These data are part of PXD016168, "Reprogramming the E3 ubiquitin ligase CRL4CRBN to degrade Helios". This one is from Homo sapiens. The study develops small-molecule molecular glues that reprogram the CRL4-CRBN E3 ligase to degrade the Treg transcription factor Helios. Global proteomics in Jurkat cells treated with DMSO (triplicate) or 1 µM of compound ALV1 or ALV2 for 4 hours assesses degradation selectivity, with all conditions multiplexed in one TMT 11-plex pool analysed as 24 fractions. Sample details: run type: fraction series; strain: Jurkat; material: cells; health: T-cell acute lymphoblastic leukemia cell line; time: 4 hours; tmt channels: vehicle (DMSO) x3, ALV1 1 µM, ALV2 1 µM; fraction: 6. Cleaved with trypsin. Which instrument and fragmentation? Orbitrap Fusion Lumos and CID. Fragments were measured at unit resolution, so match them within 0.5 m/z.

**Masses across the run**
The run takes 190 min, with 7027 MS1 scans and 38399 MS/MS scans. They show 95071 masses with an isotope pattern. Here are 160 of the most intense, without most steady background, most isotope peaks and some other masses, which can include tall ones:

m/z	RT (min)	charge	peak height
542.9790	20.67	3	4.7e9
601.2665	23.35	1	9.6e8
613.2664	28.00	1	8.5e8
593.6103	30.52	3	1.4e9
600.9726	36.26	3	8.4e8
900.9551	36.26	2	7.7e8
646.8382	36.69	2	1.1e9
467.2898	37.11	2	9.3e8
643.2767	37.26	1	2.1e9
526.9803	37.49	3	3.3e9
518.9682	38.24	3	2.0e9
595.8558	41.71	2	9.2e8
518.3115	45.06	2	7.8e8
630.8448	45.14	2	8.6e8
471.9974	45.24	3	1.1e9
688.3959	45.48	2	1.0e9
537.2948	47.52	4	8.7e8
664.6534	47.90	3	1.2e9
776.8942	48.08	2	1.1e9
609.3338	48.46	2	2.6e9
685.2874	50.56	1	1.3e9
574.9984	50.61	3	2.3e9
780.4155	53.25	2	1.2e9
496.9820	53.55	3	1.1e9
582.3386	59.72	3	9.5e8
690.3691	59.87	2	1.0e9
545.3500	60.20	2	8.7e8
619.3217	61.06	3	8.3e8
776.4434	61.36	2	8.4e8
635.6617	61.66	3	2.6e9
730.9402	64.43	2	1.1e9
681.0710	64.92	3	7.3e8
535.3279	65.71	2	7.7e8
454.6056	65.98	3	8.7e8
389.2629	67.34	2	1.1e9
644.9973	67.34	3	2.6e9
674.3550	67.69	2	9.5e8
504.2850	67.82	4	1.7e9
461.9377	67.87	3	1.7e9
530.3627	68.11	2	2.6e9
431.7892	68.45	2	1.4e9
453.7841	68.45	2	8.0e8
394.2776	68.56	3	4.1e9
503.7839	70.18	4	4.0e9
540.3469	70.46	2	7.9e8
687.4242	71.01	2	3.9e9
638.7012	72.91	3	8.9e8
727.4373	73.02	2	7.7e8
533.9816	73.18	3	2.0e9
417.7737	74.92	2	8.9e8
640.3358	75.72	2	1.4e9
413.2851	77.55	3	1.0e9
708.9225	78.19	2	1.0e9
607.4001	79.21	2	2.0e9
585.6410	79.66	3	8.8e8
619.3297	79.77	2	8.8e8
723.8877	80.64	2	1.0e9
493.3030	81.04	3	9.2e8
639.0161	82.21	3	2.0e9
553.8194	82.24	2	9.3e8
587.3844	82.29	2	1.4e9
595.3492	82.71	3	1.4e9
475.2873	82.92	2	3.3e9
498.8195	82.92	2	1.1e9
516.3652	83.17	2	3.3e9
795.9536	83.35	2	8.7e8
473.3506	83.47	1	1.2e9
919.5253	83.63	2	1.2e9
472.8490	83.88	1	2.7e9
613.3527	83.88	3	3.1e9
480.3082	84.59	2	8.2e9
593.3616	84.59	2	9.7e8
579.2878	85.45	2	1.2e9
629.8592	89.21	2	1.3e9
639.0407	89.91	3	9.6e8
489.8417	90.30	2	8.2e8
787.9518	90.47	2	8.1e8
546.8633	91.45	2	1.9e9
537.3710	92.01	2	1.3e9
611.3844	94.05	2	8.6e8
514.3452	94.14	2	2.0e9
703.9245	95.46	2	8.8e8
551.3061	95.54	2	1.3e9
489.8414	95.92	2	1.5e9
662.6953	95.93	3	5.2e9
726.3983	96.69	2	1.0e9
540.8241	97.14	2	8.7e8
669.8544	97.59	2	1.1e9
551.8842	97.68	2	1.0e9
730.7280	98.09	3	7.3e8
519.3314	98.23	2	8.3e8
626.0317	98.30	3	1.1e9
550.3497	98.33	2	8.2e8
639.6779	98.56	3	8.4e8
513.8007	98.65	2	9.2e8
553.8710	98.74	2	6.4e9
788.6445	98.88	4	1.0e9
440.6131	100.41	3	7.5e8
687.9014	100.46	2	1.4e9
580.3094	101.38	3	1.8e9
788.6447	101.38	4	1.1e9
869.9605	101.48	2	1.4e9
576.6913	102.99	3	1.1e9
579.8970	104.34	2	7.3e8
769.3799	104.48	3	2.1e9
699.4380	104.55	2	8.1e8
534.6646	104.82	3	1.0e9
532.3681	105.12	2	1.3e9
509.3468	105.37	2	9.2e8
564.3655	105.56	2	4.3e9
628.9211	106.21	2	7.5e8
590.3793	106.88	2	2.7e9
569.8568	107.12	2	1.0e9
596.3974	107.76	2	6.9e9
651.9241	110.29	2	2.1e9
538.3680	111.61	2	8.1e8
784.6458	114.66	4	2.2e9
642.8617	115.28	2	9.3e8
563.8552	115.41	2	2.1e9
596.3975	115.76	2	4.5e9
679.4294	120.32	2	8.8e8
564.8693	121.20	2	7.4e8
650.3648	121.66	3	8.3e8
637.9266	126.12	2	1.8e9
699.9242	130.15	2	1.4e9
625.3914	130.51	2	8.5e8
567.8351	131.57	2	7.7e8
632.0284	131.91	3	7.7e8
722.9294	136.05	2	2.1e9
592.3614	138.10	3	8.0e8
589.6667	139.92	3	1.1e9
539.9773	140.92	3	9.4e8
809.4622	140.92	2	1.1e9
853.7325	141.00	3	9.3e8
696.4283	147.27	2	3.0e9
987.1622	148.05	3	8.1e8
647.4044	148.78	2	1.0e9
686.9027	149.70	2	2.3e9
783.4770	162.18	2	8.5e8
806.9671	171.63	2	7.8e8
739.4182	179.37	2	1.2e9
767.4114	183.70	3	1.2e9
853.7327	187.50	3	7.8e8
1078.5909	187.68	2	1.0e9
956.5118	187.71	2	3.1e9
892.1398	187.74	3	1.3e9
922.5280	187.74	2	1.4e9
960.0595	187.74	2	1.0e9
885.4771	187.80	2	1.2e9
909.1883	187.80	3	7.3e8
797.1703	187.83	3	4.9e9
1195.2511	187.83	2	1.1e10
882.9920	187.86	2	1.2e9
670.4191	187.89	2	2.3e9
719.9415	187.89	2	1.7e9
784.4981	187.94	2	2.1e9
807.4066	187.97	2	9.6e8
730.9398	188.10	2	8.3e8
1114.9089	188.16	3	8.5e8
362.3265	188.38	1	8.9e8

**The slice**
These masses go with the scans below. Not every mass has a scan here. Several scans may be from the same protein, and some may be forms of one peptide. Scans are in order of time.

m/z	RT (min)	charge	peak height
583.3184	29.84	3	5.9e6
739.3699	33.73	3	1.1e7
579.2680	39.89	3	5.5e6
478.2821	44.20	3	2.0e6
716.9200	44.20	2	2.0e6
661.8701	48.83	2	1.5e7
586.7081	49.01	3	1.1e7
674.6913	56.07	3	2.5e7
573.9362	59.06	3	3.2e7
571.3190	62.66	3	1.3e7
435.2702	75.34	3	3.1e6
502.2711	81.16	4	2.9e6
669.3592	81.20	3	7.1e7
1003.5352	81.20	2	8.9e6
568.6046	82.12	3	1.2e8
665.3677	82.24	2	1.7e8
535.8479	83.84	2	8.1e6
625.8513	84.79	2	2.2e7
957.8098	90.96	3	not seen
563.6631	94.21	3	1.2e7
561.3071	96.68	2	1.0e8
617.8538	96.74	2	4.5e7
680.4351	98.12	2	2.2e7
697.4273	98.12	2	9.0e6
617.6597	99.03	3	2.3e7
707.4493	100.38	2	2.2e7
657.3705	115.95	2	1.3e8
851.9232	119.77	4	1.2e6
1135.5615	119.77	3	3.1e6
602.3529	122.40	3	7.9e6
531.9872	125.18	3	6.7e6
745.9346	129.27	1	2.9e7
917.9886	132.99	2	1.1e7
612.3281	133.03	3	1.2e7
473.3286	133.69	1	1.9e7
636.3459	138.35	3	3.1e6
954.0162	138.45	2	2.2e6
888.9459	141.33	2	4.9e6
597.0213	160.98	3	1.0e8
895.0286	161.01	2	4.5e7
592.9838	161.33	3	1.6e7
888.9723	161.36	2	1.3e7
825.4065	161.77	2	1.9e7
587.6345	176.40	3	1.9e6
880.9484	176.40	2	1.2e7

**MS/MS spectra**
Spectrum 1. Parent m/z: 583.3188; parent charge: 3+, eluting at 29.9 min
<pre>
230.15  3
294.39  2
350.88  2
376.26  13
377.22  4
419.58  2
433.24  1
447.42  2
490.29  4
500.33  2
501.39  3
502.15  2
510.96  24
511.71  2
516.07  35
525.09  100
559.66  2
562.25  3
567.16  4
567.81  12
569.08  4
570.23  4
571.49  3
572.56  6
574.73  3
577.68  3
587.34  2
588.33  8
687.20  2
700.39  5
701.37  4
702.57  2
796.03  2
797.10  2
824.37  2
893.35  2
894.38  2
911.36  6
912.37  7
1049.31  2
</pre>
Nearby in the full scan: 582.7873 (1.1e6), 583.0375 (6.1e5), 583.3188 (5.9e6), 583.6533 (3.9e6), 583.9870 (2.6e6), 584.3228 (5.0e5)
Sequences that fit: {"(+229.16)-DSYGATSHLPNK(+229.16)": "99%"}
Peak annotations:
525.09  b8++
516.07  b8-H2O++
376.26  y1+
911.36  b7+
700.39  y4+
490.29  y2+
377.22  y1+ isotope
587.34  y3+
294.39  y3++
350.88  y4++
893.35  b7-H2O+
824.37  b6+

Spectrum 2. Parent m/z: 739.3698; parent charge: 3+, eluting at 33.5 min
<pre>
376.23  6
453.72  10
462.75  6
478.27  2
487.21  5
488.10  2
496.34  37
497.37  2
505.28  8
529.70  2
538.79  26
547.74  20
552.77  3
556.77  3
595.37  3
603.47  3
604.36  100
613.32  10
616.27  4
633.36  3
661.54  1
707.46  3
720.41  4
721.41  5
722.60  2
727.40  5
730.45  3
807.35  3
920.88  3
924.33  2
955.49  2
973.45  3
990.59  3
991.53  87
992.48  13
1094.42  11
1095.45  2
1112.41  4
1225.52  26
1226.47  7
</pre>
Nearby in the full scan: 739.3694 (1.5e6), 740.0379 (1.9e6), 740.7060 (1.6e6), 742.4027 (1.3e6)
Sequences that fit: {"(+229.16)-MSQC(+57.02)TSSTIPSSSQEK(+229.16)": "99%"}
Peak annotations:
604.36  b9-H2O++
991.53  y7+
496.34  y7++
1225.52  b9+
547.74  b8-H2O++
992.48  y7+ isotope
1094.42  b8-H2O+
613.32  b9++
505.28  y2+
1226.47  b9+ isotope
376.23  y1+
616.27  y3-NH3+
720.41  y4+
1112.41  b8+
920.88  b15++
556.77  b8++
633.36  y3+
552.77  y8++
973.45  y7-H2O+
603.47  y9++
807.35  y5+
924.33  b6+

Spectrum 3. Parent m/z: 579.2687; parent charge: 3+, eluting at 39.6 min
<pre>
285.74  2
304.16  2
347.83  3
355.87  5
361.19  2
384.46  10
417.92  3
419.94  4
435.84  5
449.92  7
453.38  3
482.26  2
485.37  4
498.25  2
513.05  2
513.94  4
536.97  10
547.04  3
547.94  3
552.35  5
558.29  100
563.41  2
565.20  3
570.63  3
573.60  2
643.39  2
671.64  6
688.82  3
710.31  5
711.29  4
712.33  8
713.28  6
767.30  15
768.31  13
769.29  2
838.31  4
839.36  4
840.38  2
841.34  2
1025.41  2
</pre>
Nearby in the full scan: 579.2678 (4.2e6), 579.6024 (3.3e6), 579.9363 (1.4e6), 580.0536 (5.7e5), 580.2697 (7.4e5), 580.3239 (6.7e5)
Sequences that fit: {"(+229.16)-TM(+15.99)SM(+15.99)WAGPDHWR": "99%"}
Peak annotations:
767.30  y6+
384.46  y6++
712.33  b4+
710.31  y5+
355.87  y5++
513.94  b7++
419.94  y7++
838.31  y7+
485.37  b6++
565.20  b3+
361.19  y2+
498.25  y3+

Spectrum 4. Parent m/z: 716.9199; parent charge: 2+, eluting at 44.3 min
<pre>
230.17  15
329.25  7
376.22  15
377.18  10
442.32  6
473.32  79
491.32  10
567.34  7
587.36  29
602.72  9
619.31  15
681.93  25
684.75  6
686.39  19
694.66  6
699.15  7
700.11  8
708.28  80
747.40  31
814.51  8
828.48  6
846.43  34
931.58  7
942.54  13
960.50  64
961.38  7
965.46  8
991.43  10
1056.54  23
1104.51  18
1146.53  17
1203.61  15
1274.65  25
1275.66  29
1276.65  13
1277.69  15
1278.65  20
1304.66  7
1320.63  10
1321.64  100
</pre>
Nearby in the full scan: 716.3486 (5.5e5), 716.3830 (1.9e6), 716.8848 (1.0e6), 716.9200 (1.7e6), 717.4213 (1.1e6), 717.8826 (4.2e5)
Sequences that fit: {"(+229.16)-FNGAQVNPK(+229.16)": "99%"}
Peak annotations:
708.28  p-H2O++
473.32  y2+
960.50  b7+
846.43  b6+
747.40  b5+
587.36  y3+
1056.54  y8+
686.39  y4+
619.31  b4+
376.22  y1+
942.54  y7+
491.32  b2+
377.18  b1+
814.51  y5+
961.38  b7+ isotope
828.48  b6-H2O+

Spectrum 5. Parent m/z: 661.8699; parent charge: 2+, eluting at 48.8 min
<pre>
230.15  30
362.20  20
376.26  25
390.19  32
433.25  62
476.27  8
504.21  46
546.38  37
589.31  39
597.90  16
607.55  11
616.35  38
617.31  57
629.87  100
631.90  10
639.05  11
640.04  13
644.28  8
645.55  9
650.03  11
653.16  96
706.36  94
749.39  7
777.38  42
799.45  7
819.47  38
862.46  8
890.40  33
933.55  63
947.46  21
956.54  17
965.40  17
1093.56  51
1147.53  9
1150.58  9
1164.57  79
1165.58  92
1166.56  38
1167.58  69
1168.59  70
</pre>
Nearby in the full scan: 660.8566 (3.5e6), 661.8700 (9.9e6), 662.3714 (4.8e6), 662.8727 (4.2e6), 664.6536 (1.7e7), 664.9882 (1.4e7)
Sequences that fit: {"(+229.16)-C(+57.02)NIC(+57.02)LGK(+229.16)": "99%"}
Peak annotations:
653.16  p-H2O++
706.36  y4+
933.55  y6+
433.25  y2+
617.31  b3+
504.21  b2+
777.38  b4+
589.31  a3+
819.47  y5+
546.38  y3+
890.40  b5+
390.19  b1+
376.26  y1+
947.46  b6+
362.20  a1+
476.27  a2+
862.46  a5+
749.39  a4+

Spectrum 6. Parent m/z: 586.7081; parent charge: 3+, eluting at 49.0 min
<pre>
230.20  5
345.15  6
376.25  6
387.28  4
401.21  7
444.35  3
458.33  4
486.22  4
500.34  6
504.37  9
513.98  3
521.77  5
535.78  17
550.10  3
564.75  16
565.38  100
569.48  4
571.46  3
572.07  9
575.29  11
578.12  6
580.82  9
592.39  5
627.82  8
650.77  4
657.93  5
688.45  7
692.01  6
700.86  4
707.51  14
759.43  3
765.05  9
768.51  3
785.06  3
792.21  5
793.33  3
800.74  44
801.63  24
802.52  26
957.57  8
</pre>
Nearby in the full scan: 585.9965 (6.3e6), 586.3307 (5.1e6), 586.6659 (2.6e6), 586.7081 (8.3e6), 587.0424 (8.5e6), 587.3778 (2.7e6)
Sequences that fit: {"(+229.16)-DVK(+229.16)PTALAQK(+229.16)": "99%"}
Peak annotations:
535.78  b6++
707.51  y9++
575.29  y3+
580.82  p-H2O+++
504.37  y2+
627.82  b8++
957.57  y7+
688.45  y4+
401.21  b3++
500.34  b5++
376.25  y1+
345.15  b1+
692.01  b9++
592.39  b7++
657.93  y8++
759.43  y5+
444.35  b2+

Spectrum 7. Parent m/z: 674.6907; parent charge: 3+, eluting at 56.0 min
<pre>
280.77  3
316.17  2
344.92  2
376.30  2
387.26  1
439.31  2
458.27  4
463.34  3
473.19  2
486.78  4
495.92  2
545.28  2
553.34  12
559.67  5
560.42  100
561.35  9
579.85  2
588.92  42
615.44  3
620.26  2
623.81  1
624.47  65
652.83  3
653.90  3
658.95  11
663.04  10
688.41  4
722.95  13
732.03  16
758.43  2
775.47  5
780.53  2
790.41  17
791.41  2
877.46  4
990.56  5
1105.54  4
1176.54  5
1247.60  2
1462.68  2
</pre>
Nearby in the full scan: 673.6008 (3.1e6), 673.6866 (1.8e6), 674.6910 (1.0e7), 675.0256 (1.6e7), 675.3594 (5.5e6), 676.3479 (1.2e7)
Sequences that fit: {"(+229.16)-DM(+15.99)QGLSLDAASQPSK(+229.16)": "99%"}
Peak annotations:
560.42  y3+
624.47  b10++
588.92  b9++
790.41  b5+
732.03  b12++
722.95  b12-H2O++
553.34  b8++
658.95  b11-H2O++
561.35  y3+ isotope
990.56  b7+
775.47  y5+
1176.54  b9+
486.78  b7-H2O++
1105.54  b8+
877.46  b6+
688.41  y4+
615.44  b10-H2O++
280.77  y3++
463.34  y2+
1247.60  b10+
376.30  y1+
758.43  y5-NH3+
780.53  b13++
495.92  b7++
791.41  b5+ isotope
1462.68  b12+
620.26  b3+

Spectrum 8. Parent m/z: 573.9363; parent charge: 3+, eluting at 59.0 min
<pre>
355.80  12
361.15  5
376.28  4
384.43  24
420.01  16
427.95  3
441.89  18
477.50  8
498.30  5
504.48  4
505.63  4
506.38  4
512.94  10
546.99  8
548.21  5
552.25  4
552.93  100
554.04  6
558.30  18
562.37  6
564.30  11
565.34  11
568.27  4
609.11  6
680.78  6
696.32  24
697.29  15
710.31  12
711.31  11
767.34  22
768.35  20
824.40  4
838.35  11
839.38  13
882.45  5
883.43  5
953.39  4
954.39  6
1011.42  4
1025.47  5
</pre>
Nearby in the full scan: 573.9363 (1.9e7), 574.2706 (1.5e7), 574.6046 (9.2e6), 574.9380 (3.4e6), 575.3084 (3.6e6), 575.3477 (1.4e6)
Against scan 3, this peptide measures about 16.00 Da lighter. Recurring here: that scan's y2+, y3+, y5+, y5++, y6+, y6++, y7+ and y7++. Moved by the same mass: scan 3's b4+ to 696.32.
Sequences that fit: {"(+229.16)-TM(+15.99)SMWAGPDHWR": "95%"}
Peak annotations:
384.43  y6++
696.32  b4+
767.34  y6+
441.89  b5++
420.01  y7++
710.31  y5+
355.80  y5++
838.35  y7+
565.34  b3+
512.94  y8++
361.15  y2+
882.45  b5+
498.30  y3+
953.39  b6+

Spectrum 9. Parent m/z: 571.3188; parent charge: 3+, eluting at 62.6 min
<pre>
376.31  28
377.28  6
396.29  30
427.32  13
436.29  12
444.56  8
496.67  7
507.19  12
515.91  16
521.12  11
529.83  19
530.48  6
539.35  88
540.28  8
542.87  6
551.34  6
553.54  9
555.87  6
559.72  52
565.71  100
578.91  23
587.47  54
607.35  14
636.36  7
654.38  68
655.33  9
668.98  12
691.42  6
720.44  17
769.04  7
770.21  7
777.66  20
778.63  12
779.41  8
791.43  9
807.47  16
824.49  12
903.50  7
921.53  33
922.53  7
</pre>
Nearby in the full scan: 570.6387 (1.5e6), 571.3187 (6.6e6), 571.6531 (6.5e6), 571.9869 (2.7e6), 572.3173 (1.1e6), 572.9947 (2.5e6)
Sequences that fit: {"(+229.16)-LTYLSNHDYK(+229.16)": "99%"}
Peak annotations:
565.71  p-H2O+++
539.35  y2+
654.38  y3+
587.47  b8++
921.53  b6+
396.29  y4++
376.31  y1+
529.83  b7++
720.44  b4+
807.47  b5+
607.35  b3+
668.98  b9++
655.33  y3+ isotope
553.54  y7++
791.43  y4+
540.28  y2+ isotope
496.67  y6++
922.53  b6+ isotope
903.50  b6-H2O+
636.36  y3-H2O+
377.28  y1+ isotope

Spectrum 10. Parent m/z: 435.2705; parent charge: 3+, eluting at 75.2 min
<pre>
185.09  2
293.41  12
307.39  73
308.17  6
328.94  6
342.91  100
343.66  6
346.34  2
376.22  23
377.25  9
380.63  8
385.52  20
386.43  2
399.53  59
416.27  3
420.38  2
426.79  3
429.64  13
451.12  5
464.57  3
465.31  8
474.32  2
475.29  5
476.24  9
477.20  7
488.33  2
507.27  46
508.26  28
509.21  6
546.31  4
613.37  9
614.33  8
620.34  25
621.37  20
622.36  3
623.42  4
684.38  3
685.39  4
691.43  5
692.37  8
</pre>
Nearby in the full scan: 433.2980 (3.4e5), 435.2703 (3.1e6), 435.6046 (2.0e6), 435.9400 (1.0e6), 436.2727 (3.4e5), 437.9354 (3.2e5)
Sequences that fit: {"(+229.16)-VFHALMK(+229.16)": "99%"}
Peak annotations:
342.91  b4++
307.39  b3++
399.53  b5++
507.27  y2+
620.34  y3+
376.22  y1+
476.24  b2+
613.37  b3+
691.43  y4+
684.38  b4+
488.33  y6++

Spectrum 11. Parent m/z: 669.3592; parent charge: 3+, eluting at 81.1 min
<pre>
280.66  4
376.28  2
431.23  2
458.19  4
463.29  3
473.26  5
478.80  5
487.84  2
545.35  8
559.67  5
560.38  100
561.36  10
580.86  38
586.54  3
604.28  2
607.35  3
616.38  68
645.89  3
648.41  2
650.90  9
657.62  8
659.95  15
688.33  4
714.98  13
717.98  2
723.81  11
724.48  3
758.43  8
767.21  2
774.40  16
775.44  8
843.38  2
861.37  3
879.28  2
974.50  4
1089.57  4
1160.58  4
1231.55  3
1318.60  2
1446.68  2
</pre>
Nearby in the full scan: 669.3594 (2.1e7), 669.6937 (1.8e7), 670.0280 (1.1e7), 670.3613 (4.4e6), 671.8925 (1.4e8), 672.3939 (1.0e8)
Against scan 7, this peptide measures about 15.99 Da lighter. Shared peaks include scan 7's y1+, y2+, y3+, y3++ and y4+. Shifted by that mass: that scan's b3+ to 604.28, b5+ to 774.40, b6+ to 861.37, b7+ to 974.50, b8+ to 1089.57.
Sequences that fit: {"(+229.16)-DMQGLSLDAASQPSK(+229.16)": "99%"}
Peak annotations:
560.38  y3+
616.38  b10++
580.86  b9++
774.40  b5+
659.95  b11++
714.98  b12-H2O++
723.81  b12++
561.36  y3+ isotope
650.90  b11-H2O++
545.35  b8++
758.43  y5-NH3+
478.80  b7-H2O++
688.33  y4+
1160.58  b9+
974.50  b7+
1089.57  b8+
280.66  y3++
458.19  b2-H2O+
861.37  b6+
607.35  b10-H2O++
1231.55  b10+
463.29  y2+
604.28  b3+
376.28  y1+
1446.68  b12+
1318.60  b11+

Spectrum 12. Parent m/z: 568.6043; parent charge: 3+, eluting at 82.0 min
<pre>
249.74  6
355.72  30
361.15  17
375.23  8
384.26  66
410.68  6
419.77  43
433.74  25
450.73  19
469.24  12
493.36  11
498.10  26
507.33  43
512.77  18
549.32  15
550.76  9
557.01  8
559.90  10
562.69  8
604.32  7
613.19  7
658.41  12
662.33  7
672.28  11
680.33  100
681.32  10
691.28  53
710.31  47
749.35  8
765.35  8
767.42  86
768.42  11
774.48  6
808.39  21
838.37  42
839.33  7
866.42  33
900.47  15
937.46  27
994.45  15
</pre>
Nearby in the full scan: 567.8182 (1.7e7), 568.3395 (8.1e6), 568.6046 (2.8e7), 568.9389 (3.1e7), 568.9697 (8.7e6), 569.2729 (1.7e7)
Against scan 8, this peptide measures about 16.00 Da lighter. Recurring here: that scan's y2+, y5+, y5++, y6+, y6++, y7+, y7++ and y8++. Moved by the same mass, divided by the ion's charge: scan 8's b3+ to 549.32, b4+ to 680.33, b5+ to 866.42, b5++ to 433.74, b6+ to 937.46.
Sequences that fit: {"(+229.16)-TMSMWAGPDHWR": "99%"}
Peak annotations:
680.33  b4+
767.42  y6+
384.26  y6++
710.31  y5+
419.77  y7++
838.37  y7+
866.42  b5+
355.72  y5++
937.46  b6+
498.10  y3+ or b7++
433.74  b5++
512.77  y8++
361.15  y2+
994.45  b7+
549.32  b3+
469.24  b6++
672.28  b10++
768.42  y6+ isotope
681.32  b4+ isotope
375.23  y6-H2O++
562.69  p-H2O+++
765.35  b11++
749.35  y6-H2O+
662.33  b4-H2O+
613.19  y4+
839.33  y7+ isotope
249.74  y3++
410.68  y7-H2O++

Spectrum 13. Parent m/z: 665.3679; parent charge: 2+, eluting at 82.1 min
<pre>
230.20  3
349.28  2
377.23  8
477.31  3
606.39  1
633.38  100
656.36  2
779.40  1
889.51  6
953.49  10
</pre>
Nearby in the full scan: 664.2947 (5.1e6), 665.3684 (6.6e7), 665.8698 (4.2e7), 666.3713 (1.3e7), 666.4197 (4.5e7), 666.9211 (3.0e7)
Sequences that fit: {"(+229.16)-FPGEFM(+15.99)K(+229.16)": "60%"}
Peak annotations:
953.49  y6+
377.23  b1+
477.31  y6++
349.28  a1+

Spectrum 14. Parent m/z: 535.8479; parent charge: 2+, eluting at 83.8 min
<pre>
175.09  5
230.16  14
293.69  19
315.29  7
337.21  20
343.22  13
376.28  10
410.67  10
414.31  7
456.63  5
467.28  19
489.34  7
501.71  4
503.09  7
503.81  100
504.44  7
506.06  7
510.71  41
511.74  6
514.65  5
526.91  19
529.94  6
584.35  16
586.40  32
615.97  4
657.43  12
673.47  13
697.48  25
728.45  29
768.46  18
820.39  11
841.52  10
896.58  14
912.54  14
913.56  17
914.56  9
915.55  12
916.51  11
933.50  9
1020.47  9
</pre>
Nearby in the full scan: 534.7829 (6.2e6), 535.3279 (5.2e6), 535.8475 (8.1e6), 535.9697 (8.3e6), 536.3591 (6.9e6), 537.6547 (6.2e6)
Sequences that fit: {"(+229.16)-LAGLLAQR": "99%"}
Peak annotations:
728.45  y7+
697.48  b5+
526.91  p-H2O++
768.46  b6+
584.35  b4+
896.58  b7+
343.22  b1+
657.43  y6+
414.31  b2+
315.29  a1+
175.09  y1+

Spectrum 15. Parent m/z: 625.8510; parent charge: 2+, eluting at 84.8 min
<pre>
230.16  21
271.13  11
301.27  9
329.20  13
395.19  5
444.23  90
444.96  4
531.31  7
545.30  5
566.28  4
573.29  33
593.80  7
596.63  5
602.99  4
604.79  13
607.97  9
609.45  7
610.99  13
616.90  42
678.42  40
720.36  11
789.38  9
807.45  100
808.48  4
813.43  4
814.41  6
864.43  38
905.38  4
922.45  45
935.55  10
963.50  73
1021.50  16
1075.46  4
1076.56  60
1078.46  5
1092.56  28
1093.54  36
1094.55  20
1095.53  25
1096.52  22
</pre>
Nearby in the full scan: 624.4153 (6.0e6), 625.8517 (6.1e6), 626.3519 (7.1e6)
Sequences that fit: {"(+229.16)-VDEFSGVLR": "99%"}
Peak annotations:
807.45  y7+
444.23  y4+ or b2+
963.50  b7+
1076.56  b8+
922.45  y8+
616.90  p-H2O++
678.42  y6+
864.43  b6+
573.29  b3+
329.20  b1+
720.36  b4+
271.13  y2-NH3+
935.55  a7+
301.27  a1+
789.38  b5-H2O+ or y7-H2O+
531.31  y5+
395.19  y7-H2O++
545.30  a3+
905.38  y8-NH3+
808.48  y7+ isotope

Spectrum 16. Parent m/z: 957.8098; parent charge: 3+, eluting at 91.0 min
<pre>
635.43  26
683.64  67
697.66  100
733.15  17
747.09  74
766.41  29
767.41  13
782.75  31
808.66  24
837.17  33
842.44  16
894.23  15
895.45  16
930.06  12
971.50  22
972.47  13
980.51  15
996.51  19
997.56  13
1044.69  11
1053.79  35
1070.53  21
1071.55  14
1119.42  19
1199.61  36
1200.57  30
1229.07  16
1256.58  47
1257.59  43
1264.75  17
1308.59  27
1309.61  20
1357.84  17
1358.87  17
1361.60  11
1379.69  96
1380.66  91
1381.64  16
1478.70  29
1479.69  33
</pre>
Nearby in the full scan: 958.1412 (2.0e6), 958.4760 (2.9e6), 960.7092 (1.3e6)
Sequences that fit: {"(+229.16)-DAPSLEEVEGHVAD(-18.01)GSATEMGTTK(+229.16)": "50%", "(+229.16)-DAPSLEEVEGHVADGS(-18.01)ATEMGTTK(+229.16)": "35%"}
The peaks do not settle the modification site.
Peak annotations (first sequence):
697.66  b11++
1379.69  y12+
1380.66  y12+ isotope
747.09  b12++
1256.58  b10+
1257.59  b10+ isotope
1199.61  b9+
1053.79  b19++
837.17  y15++
1479.69  y13+ isotope
782.75  b13++
1200.57  b9+ isotope
766.41  y5+
1478.70  y13+
1308.59  y11+
635.43  y4+
808.66  y14++
971.50  b7+
1070.53  b8+
1309.61  y11+ isotope
1119.42  b20++
996.51  y7+
895.45  y6+
1229.07  y22++
842.44  b6+
1071.55  b8+ isotope
997.56  y7+ isotope
972.47  b7+ isotope
767.41  y5+ isotope
1361.60  y12-H2O+
1044.69  b19-H2O++

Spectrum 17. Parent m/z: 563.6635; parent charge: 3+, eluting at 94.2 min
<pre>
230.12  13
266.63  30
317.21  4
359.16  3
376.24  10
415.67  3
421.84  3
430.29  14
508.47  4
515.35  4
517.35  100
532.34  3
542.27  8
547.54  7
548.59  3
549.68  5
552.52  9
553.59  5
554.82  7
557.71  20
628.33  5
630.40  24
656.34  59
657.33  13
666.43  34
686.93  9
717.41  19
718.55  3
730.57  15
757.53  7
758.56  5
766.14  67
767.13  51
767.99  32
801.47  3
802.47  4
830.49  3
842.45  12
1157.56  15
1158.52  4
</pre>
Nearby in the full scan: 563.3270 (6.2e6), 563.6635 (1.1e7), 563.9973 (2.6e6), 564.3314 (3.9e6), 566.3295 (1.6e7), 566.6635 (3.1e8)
Sequences that fit: {"(+229.16)-SLPEWLSDRK(+229.16)": "99%"}
Peak annotations:
517.35  y6++
656.34  b4+
266.63  y2++
630.40  y8++ or y3-NH3+
557.71  p-H2O+++
717.41  y4-NH3+
1157.56  b8+
430.29  b2+
842.45  b5+
376.24  y1+
686.93  y9++
628.33  a4+
515.35  y2-NH3+
317.21  b1+
1158.52  b8+ isotope
532.34  y2+
718.55  y4-NH3+ isotope
830.49  y5-NH3+
421.84  b5++

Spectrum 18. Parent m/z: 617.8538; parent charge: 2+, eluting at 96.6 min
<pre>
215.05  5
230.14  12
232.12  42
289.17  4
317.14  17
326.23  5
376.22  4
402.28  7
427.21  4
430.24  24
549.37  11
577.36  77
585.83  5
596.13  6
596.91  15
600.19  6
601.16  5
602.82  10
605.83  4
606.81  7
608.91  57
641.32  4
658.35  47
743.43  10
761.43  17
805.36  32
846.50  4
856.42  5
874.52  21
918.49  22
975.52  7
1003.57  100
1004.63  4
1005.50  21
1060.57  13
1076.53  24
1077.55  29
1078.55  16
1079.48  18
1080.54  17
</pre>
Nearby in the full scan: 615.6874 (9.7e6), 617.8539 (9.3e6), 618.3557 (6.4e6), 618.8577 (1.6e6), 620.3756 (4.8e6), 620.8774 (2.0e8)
Sequences that fit: {"(+229.16)-SLFPSLEGR": "99%"}
Peak annotations:
1003.57  b7+
577.36  b3+
608.91  p-H2O++
658.35  y6+
232.12  y2+
805.36  y7+
430.24  b2+
918.49  y8+
874.52  b6+
317.14  b1+
761.43  b5+
1060.57  b8+
549.37  a3+
743.43  b5-H2O+
402.28  a2+
975.52  a7+
215.05  y2-NH3+
856.42  b6-H2O+
641.32  y6-NH3+
289.17  a1+
846.50  a6+
1004.63  b7+ isotope

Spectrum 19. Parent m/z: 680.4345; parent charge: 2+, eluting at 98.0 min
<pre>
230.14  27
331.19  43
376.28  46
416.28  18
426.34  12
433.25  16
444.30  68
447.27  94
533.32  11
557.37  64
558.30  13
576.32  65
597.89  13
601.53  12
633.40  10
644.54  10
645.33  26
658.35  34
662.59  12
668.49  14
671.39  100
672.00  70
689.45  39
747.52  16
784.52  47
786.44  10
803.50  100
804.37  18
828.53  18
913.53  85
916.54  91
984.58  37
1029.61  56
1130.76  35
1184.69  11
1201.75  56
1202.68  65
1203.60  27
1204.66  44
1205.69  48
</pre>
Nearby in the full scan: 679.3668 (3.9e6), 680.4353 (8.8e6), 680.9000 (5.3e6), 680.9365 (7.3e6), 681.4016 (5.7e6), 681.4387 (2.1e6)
Sequences that fit: {"(+229.16)-TILNLEAK(+229.16)": "99%"}
Peak annotations:
803.50  y5+
447.27  y2+
916.54  y6+
913.53  b6+
444.30  b2+
576.32  y3+
557.37  b3+
1029.61  y7+
784.52  b5+
376.28  y1+
331.19  b1+
689.45  y4+
984.58  b7+
416.28  a2+
804.37  y5+ isotope
426.34  b2-H2O+
786.44  y5-NH3+

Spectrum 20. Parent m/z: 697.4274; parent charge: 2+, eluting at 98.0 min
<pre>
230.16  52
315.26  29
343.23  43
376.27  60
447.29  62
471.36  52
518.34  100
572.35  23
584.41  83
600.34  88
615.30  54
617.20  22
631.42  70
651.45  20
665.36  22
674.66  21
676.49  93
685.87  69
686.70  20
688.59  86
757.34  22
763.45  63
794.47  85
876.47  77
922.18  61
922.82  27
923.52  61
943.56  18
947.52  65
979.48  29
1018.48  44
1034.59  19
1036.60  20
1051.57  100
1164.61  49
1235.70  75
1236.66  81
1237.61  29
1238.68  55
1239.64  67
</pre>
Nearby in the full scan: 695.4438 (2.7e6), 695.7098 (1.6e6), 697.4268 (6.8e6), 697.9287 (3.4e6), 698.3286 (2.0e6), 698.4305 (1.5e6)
Sequences that fit: {"(+229.16)-LQEYLAAK(+229.16)": "99%"}
Peak annotations:
1051.57  y7+
518.34  y3+
600.34  b3+
688.59  p-H2O++
794.47  y5+
876.47  b5+
631.42  y4+
947.52  b6+
763.45  b4+
447.29  y2+
923.52  y6+
376.27  y1+
471.36  b2+
1018.48  b7+
343.23  b1+
315.26  a1+
572.35  a3+
1034.59  y7-NH3+

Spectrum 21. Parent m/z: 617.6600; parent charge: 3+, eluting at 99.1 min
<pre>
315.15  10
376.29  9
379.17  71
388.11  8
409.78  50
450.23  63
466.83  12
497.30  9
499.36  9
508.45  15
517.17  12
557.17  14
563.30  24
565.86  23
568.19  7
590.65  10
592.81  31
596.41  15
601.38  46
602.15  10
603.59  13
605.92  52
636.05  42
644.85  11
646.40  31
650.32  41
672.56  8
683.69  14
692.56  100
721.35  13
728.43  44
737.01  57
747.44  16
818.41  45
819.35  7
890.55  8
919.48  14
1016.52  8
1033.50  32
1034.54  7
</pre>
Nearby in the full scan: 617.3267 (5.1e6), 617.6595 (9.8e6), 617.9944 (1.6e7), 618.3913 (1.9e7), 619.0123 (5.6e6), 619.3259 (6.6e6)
Sequences that fit: {"(+229.16)-VVAFTGDNPASLAGM(+15.99)R": "99%"}
Peak annotations:
692.56  b12-H2O++
379.17  y3+
450.23  y4+
737.01  b13++
409.78  y8++
601.38  b10++
818.41  y8+
636.05  b11-H2O++
650.32  y6+
1033.50  b8+
646.40  b4+
563.30  y5+
565.86  b9++
747.44  b5+
508.45  b8-H2O++
919.48  b7+
603.59  y12++
721.35  y7+
517.17  b8++
466.83  y9++
644.85  b11++
499.36  b3+
1016.52  b8-NH3+
1034.54  b8+ isotope
819.35  y8+ isotope

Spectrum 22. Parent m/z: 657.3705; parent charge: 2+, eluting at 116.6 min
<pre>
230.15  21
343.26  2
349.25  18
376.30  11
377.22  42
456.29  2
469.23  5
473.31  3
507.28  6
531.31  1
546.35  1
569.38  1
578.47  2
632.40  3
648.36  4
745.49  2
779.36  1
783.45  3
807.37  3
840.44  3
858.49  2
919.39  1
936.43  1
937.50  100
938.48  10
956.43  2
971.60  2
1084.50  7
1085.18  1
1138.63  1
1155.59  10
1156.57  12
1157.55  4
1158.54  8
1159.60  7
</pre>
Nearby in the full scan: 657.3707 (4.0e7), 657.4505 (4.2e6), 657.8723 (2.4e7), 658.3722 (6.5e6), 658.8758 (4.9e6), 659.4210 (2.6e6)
Sequences that fit: {"(+229.16)-FPGEFMK(+229.16)": "99%"}
Peak annotations:
937.50  y6+
377.22  b1+
349.25  a1+
376.30  y1+
938.48  b6+
507.28  y2+
469.23  y6++
648.36  p-H2O++
840.44  y5+
807.37  b5+
632.40  a4+
783.45  y4+
456.29  b2-H2O+
531.31  b3+

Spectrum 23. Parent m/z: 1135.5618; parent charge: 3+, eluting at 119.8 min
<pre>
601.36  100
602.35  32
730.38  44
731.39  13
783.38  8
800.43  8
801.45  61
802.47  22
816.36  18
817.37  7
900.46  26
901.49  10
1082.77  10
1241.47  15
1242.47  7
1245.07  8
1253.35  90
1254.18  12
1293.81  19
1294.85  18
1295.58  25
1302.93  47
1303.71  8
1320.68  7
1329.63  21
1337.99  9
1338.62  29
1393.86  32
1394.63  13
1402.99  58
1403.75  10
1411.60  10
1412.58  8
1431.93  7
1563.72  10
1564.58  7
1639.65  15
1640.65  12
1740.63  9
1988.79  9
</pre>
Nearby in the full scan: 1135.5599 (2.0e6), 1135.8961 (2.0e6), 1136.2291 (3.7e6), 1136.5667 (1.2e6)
Sequences that fit: {"TAQQNGDTPEAQGLDITTYGESNLVAEPQK(+229.16)": "90%"}
Peak annotations:
601.36  y3+
1253.35  b24++
801.45  y5+
1402.99  b27++ or y24++
1302.93  b25++
730.38  y4+
1393.86  b27-H2O++
602.35  y3+ isotope
1338.62  b26++
900.46  y6+
1295.58  y22++
802.47  y5+ isotope
1293.81  b25-H2O++
816.36  b8+
1639.65  b16+
1241.47  b12+
731.39  y4+ isotope
1640.65  b16+ isotope
1411.60  b14+
901.49  y6+ isotope
1563.72  y12+
1082.77  y18++
1740.63  b17+
1412.58  b14+ isotope
783.38  y5-H2O+
1564.58  y12+ isotope
1431.93  y25++
1242.47  b12+ isotope
817.37  b8+ isotope

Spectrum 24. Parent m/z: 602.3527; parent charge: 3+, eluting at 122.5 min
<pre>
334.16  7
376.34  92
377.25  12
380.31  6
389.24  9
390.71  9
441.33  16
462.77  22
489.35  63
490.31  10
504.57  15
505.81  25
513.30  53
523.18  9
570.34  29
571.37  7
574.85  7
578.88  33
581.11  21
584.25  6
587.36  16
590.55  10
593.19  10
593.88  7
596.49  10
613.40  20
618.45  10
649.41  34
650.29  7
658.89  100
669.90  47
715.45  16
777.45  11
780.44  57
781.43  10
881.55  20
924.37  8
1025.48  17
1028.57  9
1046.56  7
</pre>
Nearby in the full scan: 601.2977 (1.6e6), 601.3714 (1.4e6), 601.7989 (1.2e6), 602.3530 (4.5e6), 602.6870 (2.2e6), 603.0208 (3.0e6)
Sequences that fit: {"(+229.16)-IINPITM(+15.99)QC(+57.02)IK(+229.16)": "99%"}
Peak annotations:
658.89  b9++
376.34  y1+
489.35  y2+
780.44  b5+
513.30  y6++
649.41  y3+
578.88  b8++
570.34  b3+
505.81  b7-H2O++
462.77  y5++
881.55  b6+
1025.48  y6+
715.45  b10++
441.33  b6++
377.25  y1+ isotope
777.45  y4+
596.49  p-H2O+++
618.45  y8++
781.43  b5+ isotope
490.31  y2+ isotope
1028.57  b7+
389.24  y4++
390.71  b5++
924.37  y5+
650.29  y3+ isotope
571.37  b3+ isotope
334.16  b4++

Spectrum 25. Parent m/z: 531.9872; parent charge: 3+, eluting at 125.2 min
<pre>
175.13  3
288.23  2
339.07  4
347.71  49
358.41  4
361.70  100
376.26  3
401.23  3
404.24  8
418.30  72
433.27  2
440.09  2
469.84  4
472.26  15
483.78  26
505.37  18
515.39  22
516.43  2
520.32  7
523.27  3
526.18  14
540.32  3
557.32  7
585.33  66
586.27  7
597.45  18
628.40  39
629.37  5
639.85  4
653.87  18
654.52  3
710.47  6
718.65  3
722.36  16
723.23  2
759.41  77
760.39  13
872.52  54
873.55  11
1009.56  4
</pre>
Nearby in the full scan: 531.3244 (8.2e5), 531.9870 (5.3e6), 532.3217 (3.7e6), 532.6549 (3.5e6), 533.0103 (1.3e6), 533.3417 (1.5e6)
Sequences that fit: {"(+229.16)-QNLHLMLNIIR": "99%"}
Peak annotations:
361.70  b4++
759.41  y6+
418.30  b5++
585.33  b3+
872.52  y7+
628.40  y5+
483.78  b6++
515.39  y4+
653.87  b9++
505.37  y8++
597.45  b8++
722.36  b4+
472.26  b2+
526.18  p-H2O+++
760.39  y6+ isotope
873.55  y7+ isotope
586.27  b3+ isotope
557.32  a3+
710.47  b10++
629.37  y5+ isotope
1009.56  y8+
401.23  y3+
175.13  y1+
540.32  b7++
723.23  b4+ isotope
288.23  y2+
516.43  y4+ isotope

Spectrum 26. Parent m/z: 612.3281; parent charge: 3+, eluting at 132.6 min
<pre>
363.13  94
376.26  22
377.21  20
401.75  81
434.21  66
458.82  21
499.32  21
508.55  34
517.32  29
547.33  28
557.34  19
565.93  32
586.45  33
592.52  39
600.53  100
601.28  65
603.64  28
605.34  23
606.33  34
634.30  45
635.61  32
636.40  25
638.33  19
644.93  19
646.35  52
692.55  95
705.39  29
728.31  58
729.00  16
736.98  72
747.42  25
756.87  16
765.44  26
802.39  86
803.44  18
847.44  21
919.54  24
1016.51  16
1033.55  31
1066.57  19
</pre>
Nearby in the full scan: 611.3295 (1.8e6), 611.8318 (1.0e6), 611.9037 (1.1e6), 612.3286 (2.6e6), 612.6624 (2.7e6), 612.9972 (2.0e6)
Compared with scan 21, the neutral mass is about 16.00 Da lighter. Recurring here: scan 21's b5+, b7+, b8+, b8++, b9++, b10++, b11++ and b13++. Shifted by that mass: that scan's y3+ to 363.13, y4+ to 434.21, y5+ to 547.33, y6+ to 634.30, y7+ to 705.39.
Sequences that fit: {"(+229.16)-VVAFTGDNPASLAGMR": "99%"}
Peak annotations:
692.55  b12-H2O++
363.13  y3+
802.39  y8+
401.75  y8++
736.98  b13++
434.21  y4+
601.28  b10++
646.35  b4+
634.30  y6+
592.52  b10-H2O++
606.33  p-H2O+++
565.93  b9++
1033.55  b8+
517.32  b8++
705.39  y7+
547.33  y5+
765.44  b14++
747.42  b5+
919.54  b7+
458.82  y9++
499.32  b3+
644.93  b11++
803.44  y8+ isotope
1016.51  b8-NH3+

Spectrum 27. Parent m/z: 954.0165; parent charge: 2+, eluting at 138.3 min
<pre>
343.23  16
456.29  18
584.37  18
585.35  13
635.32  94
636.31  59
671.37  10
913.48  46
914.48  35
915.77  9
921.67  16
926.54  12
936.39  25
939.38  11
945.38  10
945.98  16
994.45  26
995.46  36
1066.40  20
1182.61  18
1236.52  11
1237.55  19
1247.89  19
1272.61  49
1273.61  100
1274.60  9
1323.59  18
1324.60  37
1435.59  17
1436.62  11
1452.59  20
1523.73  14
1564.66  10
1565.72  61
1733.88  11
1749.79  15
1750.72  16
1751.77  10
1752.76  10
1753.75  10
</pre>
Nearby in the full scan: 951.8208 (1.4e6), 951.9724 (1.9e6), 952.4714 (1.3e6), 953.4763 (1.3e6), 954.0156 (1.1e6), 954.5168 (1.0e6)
Sequences that fit: {"(+229.16)-ILQSGGQPFDYSPIR": "99%"}
Peak annotations:
635.32  y5+
1272.61  b10+
913.48  b7+
994.45  y8+
1323.59  y12+
456.29  b2+
584.37  b3+
1435.59  b11+
945.98  p-NH3++
343.23  b1+
1436.62  b11+ isotope
1236.52  y11+
1564.66  y14+
671.37  b4+

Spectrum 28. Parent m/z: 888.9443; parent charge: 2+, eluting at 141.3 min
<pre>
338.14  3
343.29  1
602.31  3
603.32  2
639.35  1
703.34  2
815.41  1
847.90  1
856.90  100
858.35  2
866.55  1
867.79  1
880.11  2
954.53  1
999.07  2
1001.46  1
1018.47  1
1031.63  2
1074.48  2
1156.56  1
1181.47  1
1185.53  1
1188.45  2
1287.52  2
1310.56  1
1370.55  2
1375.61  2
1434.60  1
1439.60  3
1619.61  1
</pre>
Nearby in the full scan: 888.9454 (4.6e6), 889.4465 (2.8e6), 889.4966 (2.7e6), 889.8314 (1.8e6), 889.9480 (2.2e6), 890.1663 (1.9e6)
Sequences that fit: {"(+229.16)-LM(+15.99)VNPFAYEEYR": "90%"}
Peak annotations:
1439.60  b10+
338.14  y2+
1074.48  y8+
1188.45  y9+
703.34  b4+
1018.47  b7+
1310.56  b9+
1001.46  b7-NH3+

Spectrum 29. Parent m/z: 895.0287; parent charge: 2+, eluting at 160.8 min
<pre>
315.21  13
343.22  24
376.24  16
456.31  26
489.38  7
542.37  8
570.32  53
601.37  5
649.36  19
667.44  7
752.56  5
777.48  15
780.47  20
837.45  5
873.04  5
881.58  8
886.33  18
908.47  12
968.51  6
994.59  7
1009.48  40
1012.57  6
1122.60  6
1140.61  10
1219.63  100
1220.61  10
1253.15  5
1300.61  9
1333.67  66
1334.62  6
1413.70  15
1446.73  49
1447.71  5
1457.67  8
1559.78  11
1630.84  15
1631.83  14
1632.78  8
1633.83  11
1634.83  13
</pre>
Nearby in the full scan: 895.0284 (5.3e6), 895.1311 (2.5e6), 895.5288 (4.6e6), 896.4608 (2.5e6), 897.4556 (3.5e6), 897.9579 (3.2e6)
Against scan 24, this peptide measures about 15.99 Da lighter. Shared peaks include scan 24's b3+, b5+, b6+, y1+, y2+ and y4+. Shifted by that mass: that scan's b7+ to 1012.57, y5+ to 908.47, y6+ to 1009.48.
Sequences that fit: {"(+229.16)-IINPITMQC(+57.02)IK(+229.16)": "99%"}
Peak annotations:
1219.63  y8+
1333.67  y9+
570.32  b3+
1446.73  y10+
1009.48  y6+
456.31  b2+
343.22  b1+
780.47  b5+
649.36  y3+ or b4-H2O+
376.24  y1+
777.48  y4+
1413.70  b10+
315.21  a1+
908.47  y5+
1140.61  b8+
1220.61  y8+ isotope
1300.61  b9+
881.58  b6+
542.37  a3+
667.44  b4+
489.38  y2+
994.59  b7-H2O+
1012.57  b7+
1334.62  y9+ isotope
601.37  y8-H2O++
752.56  a5+
1447.71  y10+ isotope

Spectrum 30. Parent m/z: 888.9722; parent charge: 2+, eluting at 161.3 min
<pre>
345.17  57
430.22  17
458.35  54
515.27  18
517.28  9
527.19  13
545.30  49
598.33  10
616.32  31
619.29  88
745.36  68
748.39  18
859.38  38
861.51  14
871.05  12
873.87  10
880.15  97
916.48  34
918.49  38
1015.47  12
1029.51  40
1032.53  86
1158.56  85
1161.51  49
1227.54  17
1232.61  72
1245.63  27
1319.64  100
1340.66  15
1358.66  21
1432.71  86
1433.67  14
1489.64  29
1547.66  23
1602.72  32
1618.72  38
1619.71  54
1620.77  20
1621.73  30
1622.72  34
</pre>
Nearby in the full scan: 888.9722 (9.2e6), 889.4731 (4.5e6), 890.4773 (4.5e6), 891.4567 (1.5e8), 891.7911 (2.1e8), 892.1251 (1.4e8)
Sequences that fit: {"(+229.16)-DLSAENGLESLMLR": "99%"}
Peak annotations:
1319.64  y12+
880.15  p-H2O++
619.29  y5+
1032.53  y9+
1432.71  y13+
1158.56  b9+
1232.61  y11+
745.36  b5+
345.17  b1+
458.35  b2+
1161.51  y10+
545.30  b3+
1029.51  b8+
918.49  y8+
859.38  b6+
916.48  b7+
1602.72  b13+
616.32  b4+
1489.64  b12+
1245.63  b10+
1358.66  b11+
515.27  y4-NH3+
748.39  y6+
430.22  a2+
1227.54  b10-H2O+
1340.66  b11-H2O+
861.51  y7+
1433.67  y13+ isotope
527.19  b3-H2O+
1015.47  y9-NH3+
598.33  b4-H2O+
517.28  a3+

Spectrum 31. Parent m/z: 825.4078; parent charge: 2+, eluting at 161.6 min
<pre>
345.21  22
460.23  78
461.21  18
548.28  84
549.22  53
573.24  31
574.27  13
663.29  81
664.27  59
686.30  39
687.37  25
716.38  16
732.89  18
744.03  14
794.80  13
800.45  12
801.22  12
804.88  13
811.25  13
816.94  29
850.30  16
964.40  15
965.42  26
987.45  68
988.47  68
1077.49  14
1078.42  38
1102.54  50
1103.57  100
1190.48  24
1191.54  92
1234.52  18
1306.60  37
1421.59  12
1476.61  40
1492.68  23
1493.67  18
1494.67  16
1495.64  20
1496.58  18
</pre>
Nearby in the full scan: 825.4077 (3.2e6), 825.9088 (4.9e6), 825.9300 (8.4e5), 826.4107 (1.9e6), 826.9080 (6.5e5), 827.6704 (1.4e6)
Sequences that fit: {"(+229.16)-DDILWDDMLER": "99%"}
Peak annotations:
548.28  y4+
663.29  y5+
460.23  b2+
987.45  b6+
1102.54  b7+
686.30  b4+
573.24  b3+
1190.48  y9+
345.21  b1+
461.21  b2+ isotope
964.40  y7+
1077.49  y8+
574.27  b3+ isotope

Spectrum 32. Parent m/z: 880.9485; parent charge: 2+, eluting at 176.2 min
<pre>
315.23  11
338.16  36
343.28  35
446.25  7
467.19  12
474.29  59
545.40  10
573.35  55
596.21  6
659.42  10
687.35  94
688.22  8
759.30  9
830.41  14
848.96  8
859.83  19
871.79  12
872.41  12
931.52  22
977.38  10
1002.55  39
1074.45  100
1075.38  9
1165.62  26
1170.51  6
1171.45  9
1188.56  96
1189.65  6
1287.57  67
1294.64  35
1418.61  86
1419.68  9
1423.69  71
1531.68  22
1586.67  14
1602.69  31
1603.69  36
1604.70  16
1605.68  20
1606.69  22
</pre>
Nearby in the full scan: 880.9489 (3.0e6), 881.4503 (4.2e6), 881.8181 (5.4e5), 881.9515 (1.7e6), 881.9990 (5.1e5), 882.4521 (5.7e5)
Relative to scan 28, the neutral mass is about 15.99 Da lighter. The peaks in common include scan 28's y2+, y8+ and y9+. Shifted by that mass: that scan's b4+ to 687.35, b7+ to 1002.55, b9+ to 1294.64, b10+ to 1423.69.
Sequences that fit: {"(+229.16)-LMVNPFAYEEYR": "99%"}
Peak annotations:
1074.45  y8+
1188.56  y9+
687.35  b4+
1418.61  y11+
1423.69  b10+
1287.57  y10+
474.29  b2+
573.35  b3+
1002.55  b7+
338.16  y2+
343.28  b1+
1294.64  b9+
1165.62  b8+
931.52  b6+
830.41  y6+
1586.67  b11+
467.19  y3+
871.79  p-H2O++
315.23  a1+
545.40  a3+
659.42  a4+
977.38  y7+
759.30  y5+
1171.45  y9-NH3+
1419.68  y11+ isotope
1075.38  y8+ isotope
688.22  b4+ isotope
446.25  a2+
596.21  y4+
1170.51  y9-H2O+
1189.65  y9+ isotope

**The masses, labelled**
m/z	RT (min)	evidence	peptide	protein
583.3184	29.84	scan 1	(+229.16)-DSYGATSHLPNK(+229.16)	PHF19
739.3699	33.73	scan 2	(+229.16)-MSQC(+57.02)TSSTIPSSSQEK(+229.16)	NCOA3
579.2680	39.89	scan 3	(+229.16)-TM(+15.99)SM(+15.99)WAGPDHWR	NCAPH
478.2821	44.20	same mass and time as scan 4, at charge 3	(+229.16)-FNGAQVNPK(+229.16)	SACS
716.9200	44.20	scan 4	(+229.16)-FNGAQVNPK(+229.16)	SACS
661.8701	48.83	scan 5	(+229.16)-C(+57.02)NIC(+57.02)LGK(+229.16)	PHF19
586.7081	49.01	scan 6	(+229.16)-DVK(+229.16)PTALAQK(+229.16)	SACS
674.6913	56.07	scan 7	(+229.16)-DM(+15.99)QGLSLDAASQPSK(+229.16)	MVB12A
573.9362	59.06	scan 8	(+229.16)-TM(+15.99)SMWAGPDHWR	NCAPH
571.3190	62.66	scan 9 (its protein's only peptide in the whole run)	(+229.16)-LTYLSNHDYK(+229.16)	MAPKAP1 (rests on one peptide)
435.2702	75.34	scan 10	(+229.16)-VFHALMK(+229.16)	SACS
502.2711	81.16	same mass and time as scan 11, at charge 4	(+229.16)-DMQGLSLDAASQPSK(+229.16)	MVB12A
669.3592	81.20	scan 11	(+229.16)-DMQGLSLDAASQPSK(+229.16)	MVB12A
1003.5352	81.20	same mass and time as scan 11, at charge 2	(+229.16)-DMQGLSLDAASQPSK(+229.16)	MVB12A
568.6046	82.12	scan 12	(+229.16)-TMSMWAGPDHWR	NCAPH
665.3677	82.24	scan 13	(+229.16)-FPGEFM(+15.99)K(+229.16) (uncertain)	SUPT16H, if the peptide is right
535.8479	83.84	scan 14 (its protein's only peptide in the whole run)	(+229.16)-LAGLLAQR	HDAC7 (rests on one peptide)
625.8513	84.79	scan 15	(+229.16)-VDEFSGVLR	SACS
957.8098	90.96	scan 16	(+229.16)-DAPSLEEVEGHVAD(-18.01)GSATEMGTTK(+229.16) (site uncertain)	NCAPH
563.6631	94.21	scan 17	(+229.16)-SLPEWLSDRK(+229.16)	NOL10
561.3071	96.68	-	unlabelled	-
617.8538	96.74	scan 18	(+229.16)-SLFPSLEGR	SACS
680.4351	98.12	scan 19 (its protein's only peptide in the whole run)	(+229.16)-TILNLEAK(+229.16)	IRAG2 (rests on one peptide)
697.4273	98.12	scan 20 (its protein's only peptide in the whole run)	(+229.16)-LQEYLAAK(+229.16)	CKAP2L (rests on one peptide)
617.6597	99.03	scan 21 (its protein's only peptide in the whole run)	(+229.16)-VVAFTGDNPASLAGM(+15.99)R	XYLB (rests on one peptide)
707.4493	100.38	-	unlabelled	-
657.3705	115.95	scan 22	(+229.16)-FPGEFMK(+229.16)	SUPT16H
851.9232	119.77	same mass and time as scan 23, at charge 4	TAQQNGDTPEAQGLDITTYGESNLVAEPQK(+229.16)	NCAPH
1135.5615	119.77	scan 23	TAQQNGDTPEAQGLDITTYGESNLVAEPQK(+229.16)	NCAPH
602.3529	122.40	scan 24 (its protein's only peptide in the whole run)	(+229.16)-IINPITM(+15.99)QC(+57.02)IK(+229.16)	EED (rests on one peptide)
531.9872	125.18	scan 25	(+229.16)-QNLHLMLNIIR	SACS
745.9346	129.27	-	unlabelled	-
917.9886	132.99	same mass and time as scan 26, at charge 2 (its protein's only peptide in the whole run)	(+229.16)-VVAFTGDNPASLAGMR	XYLB (rests on one peptide)
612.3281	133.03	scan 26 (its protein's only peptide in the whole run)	(+229.16)-VVAFTGDNPASLAGMR	XYLB (rests on one peptide)
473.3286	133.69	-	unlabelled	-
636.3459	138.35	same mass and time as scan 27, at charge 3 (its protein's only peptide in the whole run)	(+229.16)-ILQSGGQPFDYSPIR	PER2 (rests on one peptide)
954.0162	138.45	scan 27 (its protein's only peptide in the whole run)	(+229.16)-ILQSGGQPFDYSPIR	PER2 (rests on one peptide)
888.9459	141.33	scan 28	(+229.16)-LM(+15.99)VNPFAYEEYR	NOL10
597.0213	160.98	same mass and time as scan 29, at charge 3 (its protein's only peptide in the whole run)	(+229.16)-IINPITMQC(+57.02)IK(+229.16)	EED (rests on one peptide)
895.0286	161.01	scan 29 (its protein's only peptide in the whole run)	(+229.16)-IINPITMQC(+57.02)IK(+229.16)	EED (rests on one peptide)
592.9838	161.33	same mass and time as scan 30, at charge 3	(+229.16)-DLSAENGLESLMLR	CPD
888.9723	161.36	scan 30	(+229.16)-DLSAENGLESLMLR	CPD
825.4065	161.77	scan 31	(+229.16)-DDILWDDMLER	SACS
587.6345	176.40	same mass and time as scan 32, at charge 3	(+229.16)-LMVNPFAYEEYR	NOL10
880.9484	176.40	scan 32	(+229.16)-LMVNPFAYEEYR	NOL10

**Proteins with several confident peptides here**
- Scans 1 and 5: 2 peptides of PHD finger protein 19 (PHF19, Q5T6S3). These scans cover residues 12-23 and 99-105 of its 580 residues.
- Scans 3, 8, 12, 16 and 23: 3 peptides of Condensin complex subunit 2 (NCAPH, Q15003). These scans cover residues 186-209, 435-446 and 598-627 of its 741 residues.
- Scans 4, 6, 10, 15, 18, 25 and 31: 7 peptides of Sacsin (SACS, Q9NZJ4). These scans cover residues 699-707, 1354-1364, 2085-2093, 2156-2166, 3320-3326, 3682-3690 and 4499-4508 of its 4579 residues.
- Scans 17, 28 and 32: 2 peptides of Nucleolar protein 10 (NOL10, Q9BSC4). These scans cover residues 19-28 and 414-425 of its 688 residues.